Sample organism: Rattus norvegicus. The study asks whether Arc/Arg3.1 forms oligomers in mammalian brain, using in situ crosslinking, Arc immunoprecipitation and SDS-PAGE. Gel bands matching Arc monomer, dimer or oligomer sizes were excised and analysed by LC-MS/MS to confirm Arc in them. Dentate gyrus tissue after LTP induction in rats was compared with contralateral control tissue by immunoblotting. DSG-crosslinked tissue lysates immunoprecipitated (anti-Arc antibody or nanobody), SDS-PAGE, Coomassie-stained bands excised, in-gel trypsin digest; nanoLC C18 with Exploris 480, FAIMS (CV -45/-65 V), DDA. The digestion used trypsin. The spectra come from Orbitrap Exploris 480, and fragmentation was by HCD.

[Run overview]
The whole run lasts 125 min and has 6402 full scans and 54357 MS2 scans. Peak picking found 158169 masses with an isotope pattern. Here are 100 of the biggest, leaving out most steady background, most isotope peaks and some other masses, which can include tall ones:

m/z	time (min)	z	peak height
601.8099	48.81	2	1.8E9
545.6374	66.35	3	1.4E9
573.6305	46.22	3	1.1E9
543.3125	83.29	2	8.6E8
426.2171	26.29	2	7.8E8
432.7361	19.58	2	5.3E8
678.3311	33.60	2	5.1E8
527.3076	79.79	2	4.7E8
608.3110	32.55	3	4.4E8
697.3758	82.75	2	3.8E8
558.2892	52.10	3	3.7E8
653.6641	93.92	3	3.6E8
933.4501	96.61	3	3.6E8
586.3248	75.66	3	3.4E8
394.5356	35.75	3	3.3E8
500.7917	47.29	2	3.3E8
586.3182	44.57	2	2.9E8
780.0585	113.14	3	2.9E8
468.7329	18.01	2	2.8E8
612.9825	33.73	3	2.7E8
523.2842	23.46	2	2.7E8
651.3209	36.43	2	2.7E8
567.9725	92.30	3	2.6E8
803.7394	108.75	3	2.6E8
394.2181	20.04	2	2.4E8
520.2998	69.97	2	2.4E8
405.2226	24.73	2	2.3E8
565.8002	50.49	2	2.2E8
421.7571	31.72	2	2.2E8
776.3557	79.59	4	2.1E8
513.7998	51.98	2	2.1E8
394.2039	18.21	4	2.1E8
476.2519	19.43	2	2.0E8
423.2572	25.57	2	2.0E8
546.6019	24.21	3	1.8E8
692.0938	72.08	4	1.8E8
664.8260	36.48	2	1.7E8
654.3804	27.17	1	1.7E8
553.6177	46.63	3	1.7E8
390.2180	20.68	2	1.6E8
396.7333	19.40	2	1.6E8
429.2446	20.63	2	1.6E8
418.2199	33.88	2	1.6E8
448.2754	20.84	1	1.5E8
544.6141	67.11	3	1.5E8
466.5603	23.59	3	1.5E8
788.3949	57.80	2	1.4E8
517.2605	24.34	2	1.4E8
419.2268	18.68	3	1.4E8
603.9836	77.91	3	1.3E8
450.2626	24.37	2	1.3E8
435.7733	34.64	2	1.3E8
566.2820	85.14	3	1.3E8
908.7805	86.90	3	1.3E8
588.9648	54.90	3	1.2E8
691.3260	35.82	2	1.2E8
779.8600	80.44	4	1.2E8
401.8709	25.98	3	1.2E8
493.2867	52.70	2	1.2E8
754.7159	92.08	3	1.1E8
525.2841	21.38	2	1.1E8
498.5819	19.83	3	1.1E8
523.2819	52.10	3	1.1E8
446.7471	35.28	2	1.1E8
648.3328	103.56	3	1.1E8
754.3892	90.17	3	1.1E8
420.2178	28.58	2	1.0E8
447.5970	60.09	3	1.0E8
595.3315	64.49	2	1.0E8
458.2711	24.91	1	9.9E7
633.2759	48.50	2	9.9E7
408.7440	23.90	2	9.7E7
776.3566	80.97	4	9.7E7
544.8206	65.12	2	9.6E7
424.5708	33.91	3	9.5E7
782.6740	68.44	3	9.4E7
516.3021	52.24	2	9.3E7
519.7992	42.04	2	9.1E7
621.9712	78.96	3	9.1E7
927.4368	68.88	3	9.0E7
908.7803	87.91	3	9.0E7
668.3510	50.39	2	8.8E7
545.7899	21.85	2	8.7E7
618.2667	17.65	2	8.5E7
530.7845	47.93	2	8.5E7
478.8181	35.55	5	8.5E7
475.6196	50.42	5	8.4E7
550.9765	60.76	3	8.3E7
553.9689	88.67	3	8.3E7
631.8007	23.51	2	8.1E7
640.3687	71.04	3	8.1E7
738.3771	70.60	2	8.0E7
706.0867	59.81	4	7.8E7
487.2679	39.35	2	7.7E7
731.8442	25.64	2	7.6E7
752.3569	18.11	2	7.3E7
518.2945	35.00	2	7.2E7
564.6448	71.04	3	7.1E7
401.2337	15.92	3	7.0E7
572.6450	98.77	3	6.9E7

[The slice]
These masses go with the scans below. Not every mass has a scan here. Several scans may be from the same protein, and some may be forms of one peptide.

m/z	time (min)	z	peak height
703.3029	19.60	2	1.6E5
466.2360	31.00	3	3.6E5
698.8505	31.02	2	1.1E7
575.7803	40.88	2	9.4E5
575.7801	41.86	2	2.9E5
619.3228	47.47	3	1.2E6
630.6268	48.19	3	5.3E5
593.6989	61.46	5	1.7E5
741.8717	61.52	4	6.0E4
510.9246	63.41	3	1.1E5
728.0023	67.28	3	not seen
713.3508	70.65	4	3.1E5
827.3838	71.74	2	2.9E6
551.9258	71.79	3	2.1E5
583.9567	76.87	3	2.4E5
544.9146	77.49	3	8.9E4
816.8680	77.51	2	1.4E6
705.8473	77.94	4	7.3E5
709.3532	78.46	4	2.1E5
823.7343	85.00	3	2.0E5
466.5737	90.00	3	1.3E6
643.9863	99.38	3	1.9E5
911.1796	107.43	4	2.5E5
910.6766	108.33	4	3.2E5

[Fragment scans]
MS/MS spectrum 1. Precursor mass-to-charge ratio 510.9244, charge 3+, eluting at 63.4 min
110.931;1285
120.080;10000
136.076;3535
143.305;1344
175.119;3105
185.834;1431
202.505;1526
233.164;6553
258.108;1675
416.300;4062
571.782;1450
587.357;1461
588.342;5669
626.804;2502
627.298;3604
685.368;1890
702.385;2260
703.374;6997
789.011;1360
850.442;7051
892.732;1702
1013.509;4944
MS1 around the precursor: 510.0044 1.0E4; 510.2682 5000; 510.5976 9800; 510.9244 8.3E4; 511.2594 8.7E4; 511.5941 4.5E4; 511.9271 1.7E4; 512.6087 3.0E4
Candidate sequences:
  FLQEYFDGN(deam)LKR, probability 0.98
Protein: Protein disulfide-isomerase A3 (Pdia3, P11598)
Peak assignments: 120.080: imm(F) | 850.442: y7 | 703.374: y6 | 233.164: a2 | 588.342: y5 | 1013.509: y8 | 416.300: y3 | 627.298: y10-NH3 2+ | 136.076: imm(Y) | 175.119: y1 | 626.804: y10-H2O 2+ | 685.368: y6-H2O | 258.108: internal-QE | 571.782: y9 2+

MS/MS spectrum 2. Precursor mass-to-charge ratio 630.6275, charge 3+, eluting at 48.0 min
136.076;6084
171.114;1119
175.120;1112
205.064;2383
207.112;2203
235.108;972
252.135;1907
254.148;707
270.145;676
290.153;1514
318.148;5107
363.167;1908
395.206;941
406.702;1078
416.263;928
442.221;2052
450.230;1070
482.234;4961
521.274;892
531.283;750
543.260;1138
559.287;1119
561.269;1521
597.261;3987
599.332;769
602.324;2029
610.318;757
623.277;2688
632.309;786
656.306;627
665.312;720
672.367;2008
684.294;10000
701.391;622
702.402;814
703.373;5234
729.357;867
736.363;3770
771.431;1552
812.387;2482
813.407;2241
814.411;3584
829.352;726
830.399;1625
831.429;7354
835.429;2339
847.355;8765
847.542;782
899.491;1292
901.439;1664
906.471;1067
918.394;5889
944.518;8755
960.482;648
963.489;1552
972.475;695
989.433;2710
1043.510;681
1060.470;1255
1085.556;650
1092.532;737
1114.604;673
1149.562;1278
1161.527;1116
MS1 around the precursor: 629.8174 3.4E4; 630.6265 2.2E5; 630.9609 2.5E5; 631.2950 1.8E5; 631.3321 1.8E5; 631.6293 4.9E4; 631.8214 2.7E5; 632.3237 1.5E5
Candidate sequences:
  YAQPTPATAAAYSDSYGR, probability 0.99
Protein: a variant or close relative of RNA binding protein fox-1 homolog 2 (Rbfox2, A1A5R1)
Peak assignments: 684.294: y6 | 847.355: y7 | 136.076: imm(Y) | 918.394: y8 | 482.234: y4 | 597.261: y5 | 989.433: y9 | 812.387: b8-H2O | 207.112: a2 | 363.167: b3 | 252.135: internal-TPA-H2O | 901.439: b9 | 830.399: b8 | 561.269: b5 | 1060.470: y10 | 543.260: b5-H2O | 1161.527: y11 | 175.120: y1 | 235.108: b2 | 395.206: y3 | 729.357: b7 | 829.352: y7-H2O | 665.312: y13 2+ | 972.475: b10 | 1043.510: b11 | 270.145: internal-TPA | 656.306: y13-H2O 2+
Further peaks fit a co-eluting peptide: M(ox)GLIQTADQLR (2+), giving 205.064: b2 | 318.148: b3 | 416.263: y3 | 602.324: y5 | 703.373: y6 | 831.429: y7 | 944.518: y8

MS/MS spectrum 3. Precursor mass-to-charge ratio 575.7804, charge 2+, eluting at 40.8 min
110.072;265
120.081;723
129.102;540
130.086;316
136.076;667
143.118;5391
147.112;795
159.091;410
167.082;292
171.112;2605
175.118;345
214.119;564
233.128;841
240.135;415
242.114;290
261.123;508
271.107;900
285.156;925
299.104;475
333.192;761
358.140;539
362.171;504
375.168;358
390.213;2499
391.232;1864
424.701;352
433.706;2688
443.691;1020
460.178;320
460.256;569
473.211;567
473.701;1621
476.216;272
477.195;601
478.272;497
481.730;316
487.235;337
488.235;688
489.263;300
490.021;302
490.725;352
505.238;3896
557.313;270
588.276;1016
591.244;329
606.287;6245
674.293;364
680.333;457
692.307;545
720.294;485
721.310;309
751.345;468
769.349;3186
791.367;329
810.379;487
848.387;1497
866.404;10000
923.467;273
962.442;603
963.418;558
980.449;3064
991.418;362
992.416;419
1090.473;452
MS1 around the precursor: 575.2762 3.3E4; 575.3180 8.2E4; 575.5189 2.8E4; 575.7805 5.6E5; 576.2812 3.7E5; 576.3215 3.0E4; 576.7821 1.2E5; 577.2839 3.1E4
Candidate sequences:
  AVNPYTN(deam)GWK, probability 0.99
Protein: a variant or close relative of RNA binding protein fox-1 homolog 2 (Rbfox2, A1A5R1)
Peak assignments: 866.404: y7 | 606.287: y5 | 143.118: a2 | 505.238: y4 | 769.349: y6 | 980.449: y8 | 433.706: y7 2+ | 171.112: b2 | 390.213: y3 | 848.387: y7-H2O | 588.276: y5-H2O | 285.156: b3 | 233.128: internal-PY-CO | 147.112: y1 | 333.192: y2 | 136.076: imm(Y) | 962.442: y8-H2O | 477.195: internal-PYTN(deam) | 214.119: internal-VN | 963.418: y8-NH3 | 129.102: y1-H2O | 261.123: internal-PY | 362.171: internal-PYT | 720.294: internal-PYTN(deam)GW | 751.345: y6-H2O | 159.091: imm(W) | 375.168: internal-NPY | 424.701: y7-H2O 2+ | 490.725: y8 2+ | 460.178: internal-TN(deam)GW | 130.086: y1-NH3 | 476.216: internal-NPYT

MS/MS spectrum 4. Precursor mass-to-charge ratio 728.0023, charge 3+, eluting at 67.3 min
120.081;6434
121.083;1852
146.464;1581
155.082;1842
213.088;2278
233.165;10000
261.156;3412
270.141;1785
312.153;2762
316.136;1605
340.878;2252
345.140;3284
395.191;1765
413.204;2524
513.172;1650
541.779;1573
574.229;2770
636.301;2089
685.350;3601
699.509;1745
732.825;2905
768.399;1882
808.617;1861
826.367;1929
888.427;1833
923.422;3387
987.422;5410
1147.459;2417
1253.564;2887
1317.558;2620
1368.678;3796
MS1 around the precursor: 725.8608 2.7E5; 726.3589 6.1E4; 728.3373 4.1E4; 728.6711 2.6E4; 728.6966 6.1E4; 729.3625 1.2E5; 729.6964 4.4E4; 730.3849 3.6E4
Candidate sequences:
  FIQESIFGLC(cam)PHM(ox)TEDNK, probability 0.90
Protein: Protein disulfide-isomerase A3 (Pdia3, P11598)
Peak assignments: 233.165: a2 | 120.081: imm(F) | 987.422: y8 | 261.156: b2 | 923.422: y8-CH4SO | 345.140: internal-QES | 732.825: y12 2+ | 1253.564: y11-CH4SO | 574.229: y9 2+ | 1317.558: y11 | 1147.459: y9 | 826.367: y7-CH4SO

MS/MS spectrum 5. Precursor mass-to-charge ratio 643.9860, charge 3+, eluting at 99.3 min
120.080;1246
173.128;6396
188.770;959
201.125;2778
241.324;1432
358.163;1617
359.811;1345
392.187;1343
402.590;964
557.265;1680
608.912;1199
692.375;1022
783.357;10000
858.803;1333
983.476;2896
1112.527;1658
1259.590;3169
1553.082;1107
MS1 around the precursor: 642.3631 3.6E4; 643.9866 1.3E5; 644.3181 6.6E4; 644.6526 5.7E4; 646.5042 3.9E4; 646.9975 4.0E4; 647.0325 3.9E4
Candidate sequences:
  SLEDLIFESLPEDASHK, probability 0.90
Protein: Arginyl-tRNA--protein transferase 1 (Ate1, A0A8I6AL43)
Peak assignments: 783.357: y7 | 173.128: a2 | 1259.590: y11 | 983.476: y9 | 201.125: b2 | 557.265: y5 | 1112.527: y10 | 358.163: internal-LED | 392.187: y7 2+ | 120.080: imm(F)

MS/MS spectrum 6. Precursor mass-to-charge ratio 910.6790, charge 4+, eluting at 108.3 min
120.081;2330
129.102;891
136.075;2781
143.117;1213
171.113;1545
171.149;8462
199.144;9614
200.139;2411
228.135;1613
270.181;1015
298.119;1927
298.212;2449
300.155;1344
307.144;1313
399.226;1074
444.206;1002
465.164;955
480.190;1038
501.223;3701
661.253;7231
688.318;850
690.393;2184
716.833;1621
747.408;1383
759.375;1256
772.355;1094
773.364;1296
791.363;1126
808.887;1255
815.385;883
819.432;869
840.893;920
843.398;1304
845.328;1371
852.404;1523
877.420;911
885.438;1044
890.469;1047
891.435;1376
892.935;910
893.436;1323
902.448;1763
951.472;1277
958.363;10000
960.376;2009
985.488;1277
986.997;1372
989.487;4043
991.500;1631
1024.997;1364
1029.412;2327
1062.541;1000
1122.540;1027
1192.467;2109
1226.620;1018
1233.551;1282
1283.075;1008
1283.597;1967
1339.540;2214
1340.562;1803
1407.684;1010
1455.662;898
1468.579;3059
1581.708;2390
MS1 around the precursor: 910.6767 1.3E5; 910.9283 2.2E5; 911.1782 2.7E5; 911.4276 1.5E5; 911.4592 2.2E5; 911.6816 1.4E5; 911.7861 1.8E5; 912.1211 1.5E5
Candidate sequences: not identified

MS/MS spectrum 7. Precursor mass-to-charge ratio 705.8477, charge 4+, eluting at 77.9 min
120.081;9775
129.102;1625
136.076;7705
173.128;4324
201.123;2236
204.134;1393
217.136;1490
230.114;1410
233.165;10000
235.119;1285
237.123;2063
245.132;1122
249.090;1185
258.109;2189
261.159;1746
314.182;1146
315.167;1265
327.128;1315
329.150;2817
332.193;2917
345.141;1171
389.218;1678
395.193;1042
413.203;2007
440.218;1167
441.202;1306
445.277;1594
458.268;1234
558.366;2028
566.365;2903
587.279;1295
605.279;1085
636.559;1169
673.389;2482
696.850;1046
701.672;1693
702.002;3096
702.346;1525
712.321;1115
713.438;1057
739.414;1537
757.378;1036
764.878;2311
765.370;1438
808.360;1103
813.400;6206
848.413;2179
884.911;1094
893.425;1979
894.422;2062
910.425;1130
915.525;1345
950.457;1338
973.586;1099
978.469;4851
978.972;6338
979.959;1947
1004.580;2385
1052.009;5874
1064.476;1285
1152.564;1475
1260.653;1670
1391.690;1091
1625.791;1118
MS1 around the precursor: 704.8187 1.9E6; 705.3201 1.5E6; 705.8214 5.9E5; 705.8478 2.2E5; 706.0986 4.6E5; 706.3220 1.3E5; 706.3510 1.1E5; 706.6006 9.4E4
Compared with scan 4, this peptide measures about 638.38 Da heavier. Recurring here: that scan's b2. Shifted by that mass, divided by the ion's charge: scan 4's y8 to 1625.791 (y14 here), y9 2+ to 893.425 (y15 2+ here), y12 2+ to 1052.009 (y18 2+ here).
Candidate sequences:
  FIQESIFGLC(cam)PHMTEDNKDLIQGK, probability 0.99
Protein: Protein disulfide-isomerase A3 (Pdia3, P11598)
Peak assignments: 233.165: a2 | 120.081: imm(F) | 978.972: y17 2+ iso1 | 813.400: y14 2+ | 1052.009: y18 2+ | 978.469: y17 2+ | 173.128: internal-SI-CO | 702.002: y18 3+ iso1 | 332.193: y3 | 673.389: y6 | 764.878: y13 2+ | 201.123: internal-SI | 258.109: internal-QE | 848.413: b7-NH3 | 558.366: y5 | 893.425: y15 2+ | 261.159: b2 | 701.672: y18 3+ | 389.218: b3 | 1260.653: y11 | 129.102: y1-H2O | 445.277: y4 | 230.114: internal-QE-CO | 204.134: y2 | 915.525: y8 | 327.128: internal-QES-H2O | 587.279: b5-H2O | 235.119: internal-PH | 315.167: y3-NH3 | 458.268: y8 2+ | 345.141: internal-QES | 314.182: y3-H2O | 1625.791: y14 | 884.911: y15-NH3 2+ | 1391.690: y12

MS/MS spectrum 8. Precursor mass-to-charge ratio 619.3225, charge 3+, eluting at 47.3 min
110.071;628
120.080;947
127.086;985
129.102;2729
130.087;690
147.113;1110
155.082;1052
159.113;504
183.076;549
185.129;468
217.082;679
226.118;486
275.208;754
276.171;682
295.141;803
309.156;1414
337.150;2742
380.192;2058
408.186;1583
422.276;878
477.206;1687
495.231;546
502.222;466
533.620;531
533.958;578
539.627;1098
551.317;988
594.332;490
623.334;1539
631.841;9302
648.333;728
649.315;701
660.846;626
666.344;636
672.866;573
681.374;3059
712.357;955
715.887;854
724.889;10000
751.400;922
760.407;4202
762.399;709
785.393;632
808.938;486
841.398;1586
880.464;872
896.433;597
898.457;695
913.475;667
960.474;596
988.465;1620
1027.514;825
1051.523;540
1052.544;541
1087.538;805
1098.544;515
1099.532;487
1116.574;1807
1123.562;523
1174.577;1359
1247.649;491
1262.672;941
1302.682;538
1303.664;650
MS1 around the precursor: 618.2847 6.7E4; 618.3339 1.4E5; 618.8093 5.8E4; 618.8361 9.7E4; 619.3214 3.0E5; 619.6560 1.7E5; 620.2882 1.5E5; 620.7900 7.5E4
Candidate sequences:
  (pyro)-QAGPASVPLRTEDEFKK, probability 0.99
Protein: Protein disulfide-isomerase A3 (Pdia3, P11598)
Peak assignments: 724.889: y12 2+ | 631.841: y10 2+ | 760.407: y13 2+ | 681.374: y11 2+ | 337.150: b4 | 129.102: y1-H2O | 380.192: a5 | 477.206: b6-H2O | 408.186: b5 | 309.156: a4 | 147.113: y1 | 539.627: y14 3+ | 155.082: a2 | 551.317: y4 | 712.357: internal-PLRTED | 120.080: imm(F) | 1262.672: y10 | 751.400: y13-H2O 2+ | 422.276: y3 | 715.887: y12-H2O 2+ | 275.208: y2 | 648.333: y5-H2O | 649.315: y5-NH3 | 130.087: y1-NH3 | 276.171: internal-FK | 666.344: y5 | 896.433: y7 | 672.866: y11-NH3 2+ | 183.076: b2 | 1052.544: y8 | 226.118: internal-AGP | 808.938: y14 2+ | 502.222: internal-RTED

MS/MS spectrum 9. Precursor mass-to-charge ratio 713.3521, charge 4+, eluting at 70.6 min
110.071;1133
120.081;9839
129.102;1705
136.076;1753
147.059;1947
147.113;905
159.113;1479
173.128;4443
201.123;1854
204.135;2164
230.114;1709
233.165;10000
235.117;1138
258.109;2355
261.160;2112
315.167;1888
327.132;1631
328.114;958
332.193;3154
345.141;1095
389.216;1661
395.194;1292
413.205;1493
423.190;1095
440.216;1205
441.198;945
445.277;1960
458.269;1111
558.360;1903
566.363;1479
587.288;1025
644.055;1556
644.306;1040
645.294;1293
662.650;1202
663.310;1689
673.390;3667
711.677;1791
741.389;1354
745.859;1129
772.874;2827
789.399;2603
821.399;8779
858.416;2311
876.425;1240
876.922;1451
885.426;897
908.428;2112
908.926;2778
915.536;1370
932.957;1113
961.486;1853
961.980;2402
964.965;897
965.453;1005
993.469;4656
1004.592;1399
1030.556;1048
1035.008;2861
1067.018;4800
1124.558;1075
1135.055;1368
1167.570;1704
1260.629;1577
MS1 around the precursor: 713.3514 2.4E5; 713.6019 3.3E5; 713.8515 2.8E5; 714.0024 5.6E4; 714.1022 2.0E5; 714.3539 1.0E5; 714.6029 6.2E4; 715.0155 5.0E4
Relative to scan 7, this peptide measures about 30.02 Da heavier. Shared peaks include that scan's y2, y3, y4, y5, y6, y8, y8 2+ and y11. Shifted by that mass, divided by the ion's charge: that scan's y15 2+ to 908.428, y17 2+ to 993.469, y18 2+ to 1067.018, y18 3+ to 711.677.
Candidate sequences:
  FIQESIFGLC(pam)PHM(ox)TEDNKDLIQGK, probability 0.75
Protein: Protein disulfide-isomerase A3 (Pdia3, P11598), if the peptide is right
Peak assignments: 233.165: a2 | 120.081: imm(F) | 821.399: y14 2+ | 1067.018: y18 2+ | 993.469: y17 2+ | 173.128: internal-SI-CO | 673.390: y6 | 332.193: y3 | 1035.008: y18-CH4SO 2+ | 772.874: y13 2+ | 908.926: y15 2+ iso1 | 789.399: y14-CH4SO 2+ | 258.109: internal-QE | 204.135: y2 | 261.160: b2 | 908.428: y15 2+ | 445.277: y4 | 558.360: y5 | 315.167: y3-NH3 | 201.123: internal-SI | 711.677: y18 3+ | 230.114: internal-QE-CO | 129.102: y1-H2O | 389.216: b3 | 327.132: internal-QES-H2O | 1260.629: y11 | 876.922: y15-CH4SO 2+ iso1 | 915.536: y8 | 876.425: y15-CH4SO 2+ | 662.650: y17 3+ | 235.117: internal-PH | 110.071: imm(H) | 458.269: y8 2+ | 345.141: internal-QES | 1030.556: y9 | 587.288: b5-H2O | 147.113: y1 | 964.965: y16 2+

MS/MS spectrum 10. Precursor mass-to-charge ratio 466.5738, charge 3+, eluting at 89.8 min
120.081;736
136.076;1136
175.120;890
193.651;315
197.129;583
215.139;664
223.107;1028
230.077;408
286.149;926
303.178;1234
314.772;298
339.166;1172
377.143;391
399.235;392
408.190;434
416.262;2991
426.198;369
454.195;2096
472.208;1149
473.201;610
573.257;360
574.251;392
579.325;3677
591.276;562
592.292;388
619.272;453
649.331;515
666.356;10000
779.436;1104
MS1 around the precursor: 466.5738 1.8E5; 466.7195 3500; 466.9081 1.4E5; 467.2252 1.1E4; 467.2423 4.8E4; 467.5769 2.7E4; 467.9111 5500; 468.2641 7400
Candidate sequences:
  ELNDFISYLQR, probability 0.99
Protein: Protein disulfide-isomerase A3 (Pdia3, P11598)
Peak assignments: 666.356: y5 | 579.325: y4 | 416.262: y3 | 454.195: b4-H2O | 303.178: y2 | 339.166: b3-H2O | 472.208: b4 | 136.076: imm(Y) | 779.436: y6 | 286.149: y2-NH3 | 175.120: y1 | 120.081: imm(F) | 215.139: a2 | 591.276: a5 | 649.331: y5-NH3 | 619.272: b5 | 230.077: internal-ND | 399.235: y3-NH3 | 377.143: internal-NDF

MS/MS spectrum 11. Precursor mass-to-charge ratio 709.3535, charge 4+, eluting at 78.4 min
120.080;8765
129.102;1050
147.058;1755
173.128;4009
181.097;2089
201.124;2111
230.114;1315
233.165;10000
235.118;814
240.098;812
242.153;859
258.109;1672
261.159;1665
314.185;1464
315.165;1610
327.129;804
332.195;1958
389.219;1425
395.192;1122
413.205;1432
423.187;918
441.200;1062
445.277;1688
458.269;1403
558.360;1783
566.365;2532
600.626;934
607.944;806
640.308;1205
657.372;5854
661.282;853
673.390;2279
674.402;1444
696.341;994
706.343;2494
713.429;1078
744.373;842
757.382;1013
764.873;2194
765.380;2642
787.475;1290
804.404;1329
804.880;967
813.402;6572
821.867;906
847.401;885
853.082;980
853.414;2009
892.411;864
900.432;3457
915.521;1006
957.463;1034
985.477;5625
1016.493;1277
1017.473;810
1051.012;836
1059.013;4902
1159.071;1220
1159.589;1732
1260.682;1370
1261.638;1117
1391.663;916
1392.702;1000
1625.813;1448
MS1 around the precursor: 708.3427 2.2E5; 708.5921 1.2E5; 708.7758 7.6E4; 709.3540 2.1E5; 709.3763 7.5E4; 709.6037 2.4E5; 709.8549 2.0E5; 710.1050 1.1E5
Relative to scan 7, this peptide measures about 14.02 Da heavier. Shared peaks include that scan's y5, y6, y8, y8 2+, y12, y13 2+, y14 and y14 2+. Moved by the same mass, divided by the ion's charge: that scan's y15 2+ to 900.432, y17 2+ to 985.477, y18 2+ to 1059.013, y18 3+ to 706.343.
Candidate sequences:
  FIQESIFGLC(pam)PHMTEDNKDLIQGK, probability 0.90
Protein: Protein disulfide-isomerase A3 (Pdia3, P11598)
Peak assignments: 233.165: a2 | 120.080: imm(F) | 813.402: y14 2+ | 985.477: y17 2+ | 1059.013: y18 2+ | 173.128: internal-SI-CO | 900.432: y15 2+ | 765.380: y13 2+ iso1 | 706.343: y18 3+ | 673.390: y6 | 764.873: y13 2+ | 201.124: internal-SI | 332.195: y3 | 558.360: y5 | 1159.589: y10 | 445.277: y4 | 258.109: internal-QE | 261.159: b2 | 315.165: y3-NH3 | 314.185: y3-H2O | 1625.813: y14 | 389.219: b3 | 458.269: y8 2+ | 804.404: y14-H2O 2+ | 230.114: internal-QE-CO | 1159.071: y20 2+ | 129.102: y1-H2O | 915.521: y8 | 696.341: y12 2+ | 804.880: y14-NH3 2+ | 600.626: y15 3+ | 1391.663: y12 | 235.118: internal-PH | 240.098: internal-QE-H2O | 1017.473: b17 2+

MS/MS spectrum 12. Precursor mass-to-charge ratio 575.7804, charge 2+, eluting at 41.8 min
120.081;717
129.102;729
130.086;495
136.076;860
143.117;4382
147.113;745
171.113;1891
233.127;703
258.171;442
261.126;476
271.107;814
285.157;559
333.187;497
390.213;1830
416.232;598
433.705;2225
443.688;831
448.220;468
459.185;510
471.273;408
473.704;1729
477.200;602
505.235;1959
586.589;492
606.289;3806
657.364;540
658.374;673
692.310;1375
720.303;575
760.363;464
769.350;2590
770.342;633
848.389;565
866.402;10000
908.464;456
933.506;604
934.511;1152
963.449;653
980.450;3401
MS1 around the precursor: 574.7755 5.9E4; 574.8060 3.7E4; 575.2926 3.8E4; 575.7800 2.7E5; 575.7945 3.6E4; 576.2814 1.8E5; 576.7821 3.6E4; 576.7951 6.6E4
Same precursor as scan 3. Recurring here: that scan's y2, y3, y4, y5, y6, y7, y7 2+ and y8.
Candidate sequences:
  AVNPYTN(deam)GWK, probability 0.99
Protein: a variant or close relative of RNA binding protein fox-1 homolog 2 (Rbfox2, A1A5R1)
Peak assignments: 866.402: y7 | 143.117: a2 | 606.289: y5 | 980.450: y8 | 769.350: y6 | 433.705: y7 2+ | 505.235: y4 | 171.113: b2 | 390.213: y3 | 136.076: imm(Y) | 147.113: y1 | 129.102: y1-H2O | 477.200: internal-PYTN(deam) | 720.303: internal-PYTN(deam)GW | 848.389: y7-H2O | 285.157: b3 | 333.187: y2 | 130.086: y1-NH3

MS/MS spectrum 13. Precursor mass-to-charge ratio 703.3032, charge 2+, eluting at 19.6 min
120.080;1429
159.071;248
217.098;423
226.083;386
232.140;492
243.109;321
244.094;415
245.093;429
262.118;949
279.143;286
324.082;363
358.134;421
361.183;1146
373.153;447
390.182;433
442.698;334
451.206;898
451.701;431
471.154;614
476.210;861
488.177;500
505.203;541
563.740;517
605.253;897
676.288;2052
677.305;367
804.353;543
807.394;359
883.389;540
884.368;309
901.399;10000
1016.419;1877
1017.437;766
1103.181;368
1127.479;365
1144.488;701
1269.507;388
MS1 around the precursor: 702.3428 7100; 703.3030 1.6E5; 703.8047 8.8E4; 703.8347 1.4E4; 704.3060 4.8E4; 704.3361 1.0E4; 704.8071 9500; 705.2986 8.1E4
Candidate sequences:
  FNQDPQAEDEGR, probability 0.99
Protein: Arginyl-tRNA--protein transferase 1 (Ate1, A0A8I6AL43)
Peak assignments: 901.399: y8 | 676.288: y6 | 1016.419: y9 | 120.080: imm(F) | 361.183: y3 | 262.118: b2 | 451.206: y8 2+ | 605.253: y5 | 476.210: y4 | 1144.488: y10 | 804.353: y7 | 505.203: b4 | 883.389: y8-H2O | 563.740: y10-H2O 2+ | 488.177: b4-NH3 | 232.140: y2 | 373.153: b3-NH3 | 390.182: b3 | 245.093: b2-NH3 | 358.134: internal-NQD | 244.094: internal-QD | 243.109: internal-NQ | 884.368: y8-NH3

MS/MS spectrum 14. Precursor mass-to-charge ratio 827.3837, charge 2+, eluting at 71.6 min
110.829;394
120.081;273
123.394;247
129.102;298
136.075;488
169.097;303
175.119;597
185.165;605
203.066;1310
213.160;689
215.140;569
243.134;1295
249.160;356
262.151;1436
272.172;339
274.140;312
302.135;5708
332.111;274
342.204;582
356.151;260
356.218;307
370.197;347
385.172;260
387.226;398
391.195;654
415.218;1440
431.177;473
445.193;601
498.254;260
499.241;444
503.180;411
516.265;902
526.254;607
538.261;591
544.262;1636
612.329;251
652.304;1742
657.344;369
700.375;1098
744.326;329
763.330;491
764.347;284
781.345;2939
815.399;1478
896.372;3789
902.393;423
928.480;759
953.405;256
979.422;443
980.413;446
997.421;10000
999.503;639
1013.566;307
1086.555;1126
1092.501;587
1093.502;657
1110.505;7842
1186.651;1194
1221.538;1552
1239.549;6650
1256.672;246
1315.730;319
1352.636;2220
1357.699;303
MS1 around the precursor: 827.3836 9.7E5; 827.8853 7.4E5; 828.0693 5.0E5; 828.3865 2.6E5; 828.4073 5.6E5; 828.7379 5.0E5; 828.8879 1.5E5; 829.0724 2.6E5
Candidate sequences:
  SDVLELTDENFESR, probability 0.99
Protein: Protein disulfide-isomerase A3 (Pdia3, P11598)
Peak assignments: 997.421: y8 | 1110.505: y9 | 1239.549: y10 | 302.135: b3 | 896.372: y7 | 781.345: y6 | 1352.636: y11 | 652.304: y5 | 544.262: b5 | 1221.538: y10-H2O | 415.218: b4 | 262.151: y2 | 203.066: b2 | 243.134: internal-LE | 516.265: a5 | 213.160: internal-VL | 1093.502: y9-H2O iso1 | 391.195: y3 | 526.254: b5-H2O | 185.165: internal-VL-CO | 175.119: y1 | 538.261: y4 | 1092.501: y9-H2O | 342.204: internal-VLE | 215.140: internal-LT | 763.330: y6-H2O | 387.226: a4 | 657.344: b6 | 274.140: a3 | 356.218: internal-LEL | 120.081: imm(F)

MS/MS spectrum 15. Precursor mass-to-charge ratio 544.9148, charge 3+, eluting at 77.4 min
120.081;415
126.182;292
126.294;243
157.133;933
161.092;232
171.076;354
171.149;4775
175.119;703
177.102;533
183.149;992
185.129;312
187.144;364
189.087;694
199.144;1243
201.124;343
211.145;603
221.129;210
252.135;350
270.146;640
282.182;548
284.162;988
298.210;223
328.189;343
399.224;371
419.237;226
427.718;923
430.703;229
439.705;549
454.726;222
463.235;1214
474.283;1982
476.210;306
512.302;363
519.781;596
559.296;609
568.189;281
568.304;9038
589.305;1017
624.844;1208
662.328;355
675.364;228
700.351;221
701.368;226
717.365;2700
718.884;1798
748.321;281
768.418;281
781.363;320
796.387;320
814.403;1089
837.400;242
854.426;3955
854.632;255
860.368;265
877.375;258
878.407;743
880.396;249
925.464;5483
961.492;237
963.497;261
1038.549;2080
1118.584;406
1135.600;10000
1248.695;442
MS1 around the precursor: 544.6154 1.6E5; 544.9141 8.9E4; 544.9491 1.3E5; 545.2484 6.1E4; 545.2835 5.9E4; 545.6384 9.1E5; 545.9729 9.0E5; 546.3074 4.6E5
Candidate sequences:
  GFGFVTFENSADADR, probability 0.90
Protein: RNA binding protein fox-1 homolog 2 (Rbfox2, A1A5R1)
Peak assignments: 175.119: y1 | 177.102: a2 | 120.081: imm(F) | 476.210: y4 | 748.321: y7 | 877.375: y8

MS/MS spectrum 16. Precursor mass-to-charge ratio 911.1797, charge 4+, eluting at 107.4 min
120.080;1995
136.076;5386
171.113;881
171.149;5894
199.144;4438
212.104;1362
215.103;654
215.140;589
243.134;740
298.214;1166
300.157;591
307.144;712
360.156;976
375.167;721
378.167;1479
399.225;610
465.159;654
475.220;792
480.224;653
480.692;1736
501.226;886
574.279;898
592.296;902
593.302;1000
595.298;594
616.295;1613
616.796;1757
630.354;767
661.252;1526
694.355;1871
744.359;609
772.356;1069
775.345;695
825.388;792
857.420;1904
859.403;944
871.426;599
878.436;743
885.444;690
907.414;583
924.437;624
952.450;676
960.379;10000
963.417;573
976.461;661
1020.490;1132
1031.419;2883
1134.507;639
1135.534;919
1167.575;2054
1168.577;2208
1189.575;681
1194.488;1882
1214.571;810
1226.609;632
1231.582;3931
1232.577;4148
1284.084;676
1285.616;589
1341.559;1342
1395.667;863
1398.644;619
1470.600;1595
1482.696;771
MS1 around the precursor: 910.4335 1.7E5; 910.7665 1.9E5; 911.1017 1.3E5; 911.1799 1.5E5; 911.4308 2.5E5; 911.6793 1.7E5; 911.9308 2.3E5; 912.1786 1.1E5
Candidate sequences:
  VVVAESFDDIVNAEDKDVLIEFYAPW(ox)C(cam)GHC(cam)K, probability 0.35
Protein: Protein disulfide-isomerase A3 (Pdia3, P11598), if the peptide is right
Peak assignments: 960.379: y7 | 171.149: a2 | 136.076: imm(Y) | 199.144: b2 | 1031.419: y8 | 120.080: imm(F) | 857.420: b16-H2O 2+ | 1194.488: y9 | 480.692: y7 2+ | 1470.600: y11 | 661.252: y5 | 1341.559: y10 | 298.214: b3 | 501.226: y4 | 171.113: internal-VA | 1214.571: precursor 3+ | 1482.696: b26-NH3 2+ | 243.134: internal-IE | 307.144: y2 | 1284.084: y21 2+ | 215.103: internal-DV | 465.159: internal-SFDD | 399.225: internal-VVAE | 300.157: internal-VAE | 215.140: internal-IE-CO

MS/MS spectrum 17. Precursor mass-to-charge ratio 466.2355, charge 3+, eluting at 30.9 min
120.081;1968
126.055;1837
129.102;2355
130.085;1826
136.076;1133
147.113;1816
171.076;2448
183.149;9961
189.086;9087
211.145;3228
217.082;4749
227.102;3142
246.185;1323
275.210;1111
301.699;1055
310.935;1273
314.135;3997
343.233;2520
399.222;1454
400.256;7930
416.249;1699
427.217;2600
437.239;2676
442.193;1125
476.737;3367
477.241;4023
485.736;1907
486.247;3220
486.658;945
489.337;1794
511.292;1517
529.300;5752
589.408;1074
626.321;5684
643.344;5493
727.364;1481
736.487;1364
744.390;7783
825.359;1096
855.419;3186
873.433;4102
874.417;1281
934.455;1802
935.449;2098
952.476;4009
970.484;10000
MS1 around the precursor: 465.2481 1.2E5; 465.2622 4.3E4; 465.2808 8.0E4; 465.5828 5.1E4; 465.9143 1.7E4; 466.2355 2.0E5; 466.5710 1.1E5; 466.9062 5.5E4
Candidate sequences:
  SEPIPETNEGPVK, probability 0.99
Protein: Protein disulfide-isomerase A3 (Pdia3, P11598)
Peak assignments: 970.484: y9 | 183.149: internal-PI-CO | 189.086: a2 | 400.256: y4 | 744.390: y7 | 529.300: y5 | 626.321: y6-NH3 | 643.344: y6 | 217.082: b2 | 873.433: y8 | 477.241: y9-H2O 2+ iso1 | 952.476: y9-H2O | 314.135: b3 | 476.737: y9-H2O 2+ | 211.145: internal-PI | 855.419: y8-H2O | 227.102: internal-EP | 437.239: internal-EPIP | 427.217: b4 | 343.233: y3 | 129.102: y1-H2O | 130.085: y1-NH3 | 147.113: y1 | 511.292: y5-H2O | 727.364: y7-NH3 | 399.222: a4 | 246.185: y2 | 442.193: internal-PETN

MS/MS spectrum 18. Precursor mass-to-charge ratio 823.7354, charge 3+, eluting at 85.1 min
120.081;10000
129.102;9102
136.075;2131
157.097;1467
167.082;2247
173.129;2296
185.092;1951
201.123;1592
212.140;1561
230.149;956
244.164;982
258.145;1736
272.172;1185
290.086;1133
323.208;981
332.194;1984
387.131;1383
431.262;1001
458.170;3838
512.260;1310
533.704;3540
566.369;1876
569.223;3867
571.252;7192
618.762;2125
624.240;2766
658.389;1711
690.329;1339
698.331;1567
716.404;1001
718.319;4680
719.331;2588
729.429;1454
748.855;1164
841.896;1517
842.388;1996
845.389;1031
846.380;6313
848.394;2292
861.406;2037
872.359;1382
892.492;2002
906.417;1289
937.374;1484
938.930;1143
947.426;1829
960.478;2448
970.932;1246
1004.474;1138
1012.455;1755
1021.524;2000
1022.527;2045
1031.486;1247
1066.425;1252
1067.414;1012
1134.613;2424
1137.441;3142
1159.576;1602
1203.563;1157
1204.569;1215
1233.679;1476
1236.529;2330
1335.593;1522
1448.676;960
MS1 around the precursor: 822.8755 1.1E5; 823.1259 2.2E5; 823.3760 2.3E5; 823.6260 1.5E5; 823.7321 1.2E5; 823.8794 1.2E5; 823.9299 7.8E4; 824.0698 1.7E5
Candidate sequences:
  NHQEDPSEEAVVLEYANLVGQK, probability 0.99
Protein: Arginyl-tRNA--protein transferase 1 (Ate1, A0A8I6AL43)
Peak assignments: 129.102: y1-H2O | 569.223: b10 2+ | 533.704: b9 2+ | 1137.441: b10 | 624.240: b5 | 1134.613: y10 | 1236.529: b11 | 136.075: imm(Y) | 618.762: b11 2+ | 1022.527: y9 iso1 | 892.492: y8 | 1021.524: y9 | 332.194: y3 | 258.145: y2-NH3 | 658.389: y6 | 1335.593: b12 | 937.374: b8 | 1233.679: y11 | 729.429: y7 | 906.417: b16 2+ | 1066.425: b9 | 431.262: y4 | 1448.676: b13

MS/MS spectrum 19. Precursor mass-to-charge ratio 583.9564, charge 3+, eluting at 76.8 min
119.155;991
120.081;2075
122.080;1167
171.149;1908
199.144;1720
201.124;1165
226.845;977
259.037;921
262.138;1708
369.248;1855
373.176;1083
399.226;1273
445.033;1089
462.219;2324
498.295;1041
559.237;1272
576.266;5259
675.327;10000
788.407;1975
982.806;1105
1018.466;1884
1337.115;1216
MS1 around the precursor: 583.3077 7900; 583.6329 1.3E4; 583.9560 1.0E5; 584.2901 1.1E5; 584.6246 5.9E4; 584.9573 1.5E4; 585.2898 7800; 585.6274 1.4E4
Candidate sequences:
  VVVAESFDDIVNAEDK, probability 0.99
Protein: Protein disulfide-isomerase A3 (Pdia3, P11598)
Peak assignments: 675.327: y6 | 576.266: y5 | 462.219: y4 | 120.081: imm(F) | 788.407: y7 | 171.149: a2 | 1018.466: y9 | 369.248: b4 | 199.144: b2 | 262.138: y2 | 559.237: y5-NH3 | 373.176: y3-H2O | 498.295: b5

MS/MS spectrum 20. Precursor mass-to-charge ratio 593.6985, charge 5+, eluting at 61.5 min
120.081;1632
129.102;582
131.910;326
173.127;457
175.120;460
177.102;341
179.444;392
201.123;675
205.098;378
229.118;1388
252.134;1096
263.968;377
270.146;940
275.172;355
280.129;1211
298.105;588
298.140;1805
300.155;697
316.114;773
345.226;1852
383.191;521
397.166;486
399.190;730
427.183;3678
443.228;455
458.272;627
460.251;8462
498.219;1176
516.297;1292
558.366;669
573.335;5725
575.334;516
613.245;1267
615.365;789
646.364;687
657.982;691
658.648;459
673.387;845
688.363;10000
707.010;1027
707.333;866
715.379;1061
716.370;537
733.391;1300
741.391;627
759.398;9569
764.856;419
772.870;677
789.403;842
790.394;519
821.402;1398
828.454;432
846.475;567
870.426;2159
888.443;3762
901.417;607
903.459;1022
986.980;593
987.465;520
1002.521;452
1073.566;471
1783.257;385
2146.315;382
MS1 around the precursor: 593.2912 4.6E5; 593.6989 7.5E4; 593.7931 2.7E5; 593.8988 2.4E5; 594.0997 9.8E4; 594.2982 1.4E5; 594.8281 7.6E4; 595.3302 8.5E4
Relative to scan 7, the neutral mass is about 144.09 Da heavier. Shared peaks include scan 7's y5, y6 and y8 2+.
Candidate sequences:
  KFIQESIFGLC(cam)PHM(ox)TEDNKDLIQGK, probability 0.90
Protein: Protein disulfide-isomerase A3 (Pdia3, P11598)
Peak assignments: 120.081: imm(F) | 821.402: y14 2+ | 733.391: b6 | 715.379: b6-H2O | 707.010: y18 3+ | 673.387: y6 | 789.403: y14-CH4SO 2+ | 657.982: y17 3+ | 646.364: b5 | 772.870: y13 2+ | 558.366: y5 | 458.272: y8 2+ | 901.417: y15 2+ | 129.102: y1-H2O | 846.475: b7 | 716.370: b6-NH3 | 828.454: b7-H2O

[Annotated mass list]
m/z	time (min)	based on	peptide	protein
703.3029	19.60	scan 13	FNQDPQAEDEGR	Ate1
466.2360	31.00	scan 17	SEPIPETNEGPVK	Pdia3
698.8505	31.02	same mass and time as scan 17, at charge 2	SEPIPETNEGPVK	Pdia3
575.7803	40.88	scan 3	AVNPYTN(deam)GWK	a variant or close relative of Rbfox2
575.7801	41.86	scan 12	AVNPYTN(deam)GWK	a variant or close relative of Rbfox2
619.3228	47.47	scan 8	(pyro)-QAGPASVPLRTEDEFKK	Pdia3
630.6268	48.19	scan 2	YAQPTPATAAAYSDSYGR	a variant or close relative of Rbfox2
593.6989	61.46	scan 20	KFIQESIFGLC(cam)PHM(ox)TEDNKDLIQGK	Pdia3
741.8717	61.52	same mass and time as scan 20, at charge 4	KFIQESIFGLC(cam)PHM(ox)TEDNKDLIQGK	Pdia3
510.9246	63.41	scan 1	FLQEYFDGN(deam)LKR	Pdia3
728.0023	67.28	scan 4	FIQESIFGLC(cam)PHM(ox)TEDNK	Pdia3
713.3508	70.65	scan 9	FIQESIFGLC(pam)PHM(ox)TEDNKDLIQGK (uncertain)	Pdia3, if the peptide is right
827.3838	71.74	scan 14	SDVLELTDENFESR	Pdia3
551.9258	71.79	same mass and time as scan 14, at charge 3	SDVLELTDENFESR	Pdia3
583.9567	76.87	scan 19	VVVAESFDDIVNAEDK	Pdia3
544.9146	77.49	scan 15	GFGFVTFENSADADR	Rbfox2
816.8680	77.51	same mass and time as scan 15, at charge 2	GFGFVTFENSADADR	Rbfox2
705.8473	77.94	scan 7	FIQESIFGLC(cam)PHMTEDNKDLIQGK	Pdia3
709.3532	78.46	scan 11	FIQESIFGLC(pam)PHMTEDNKDLIQGK	Pdia3
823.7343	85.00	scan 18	NHQEDPSEEAVVLEYANLVGQK	Ate1
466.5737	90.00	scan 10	ELNDFISYLQR	Pdia3
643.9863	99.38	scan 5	SLEDLIFESLPEDASHK	Ate1
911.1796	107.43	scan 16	VVVAESFDDIVNAEDKDVLIEFYAPW(ox)C(cam)GHC(cam)K (only a guess)	Pdia3, if the peptide is right
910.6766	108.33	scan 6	not assigned	-

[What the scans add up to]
- Scans 1, 4, 7, 8, 10, 11, 14, 17, 19 and 20: 9 peptides of Protein disulfide-isomerase A3 (Pdia3, P11598). These scans cover residues 25-38, 131-147, 234-258, 352-363, 367-395 and 472-482 of its 505 residues. Scans 9 and 16 may belong here too.
- Scans 2, 3, 12 and 15: 3 peptides of RNA binding protein fox-1 homolog 2 (Rbfox2, A1A5R1) or of its close relatives.
- Scans 5, 13 and 18: 3 peptides of Arginyl-tRNA--protein transferase 1 (Ate1, A0A8I6AL43). These scans cover residues 255-271, 498-509 and 532-553 of its 563 residues.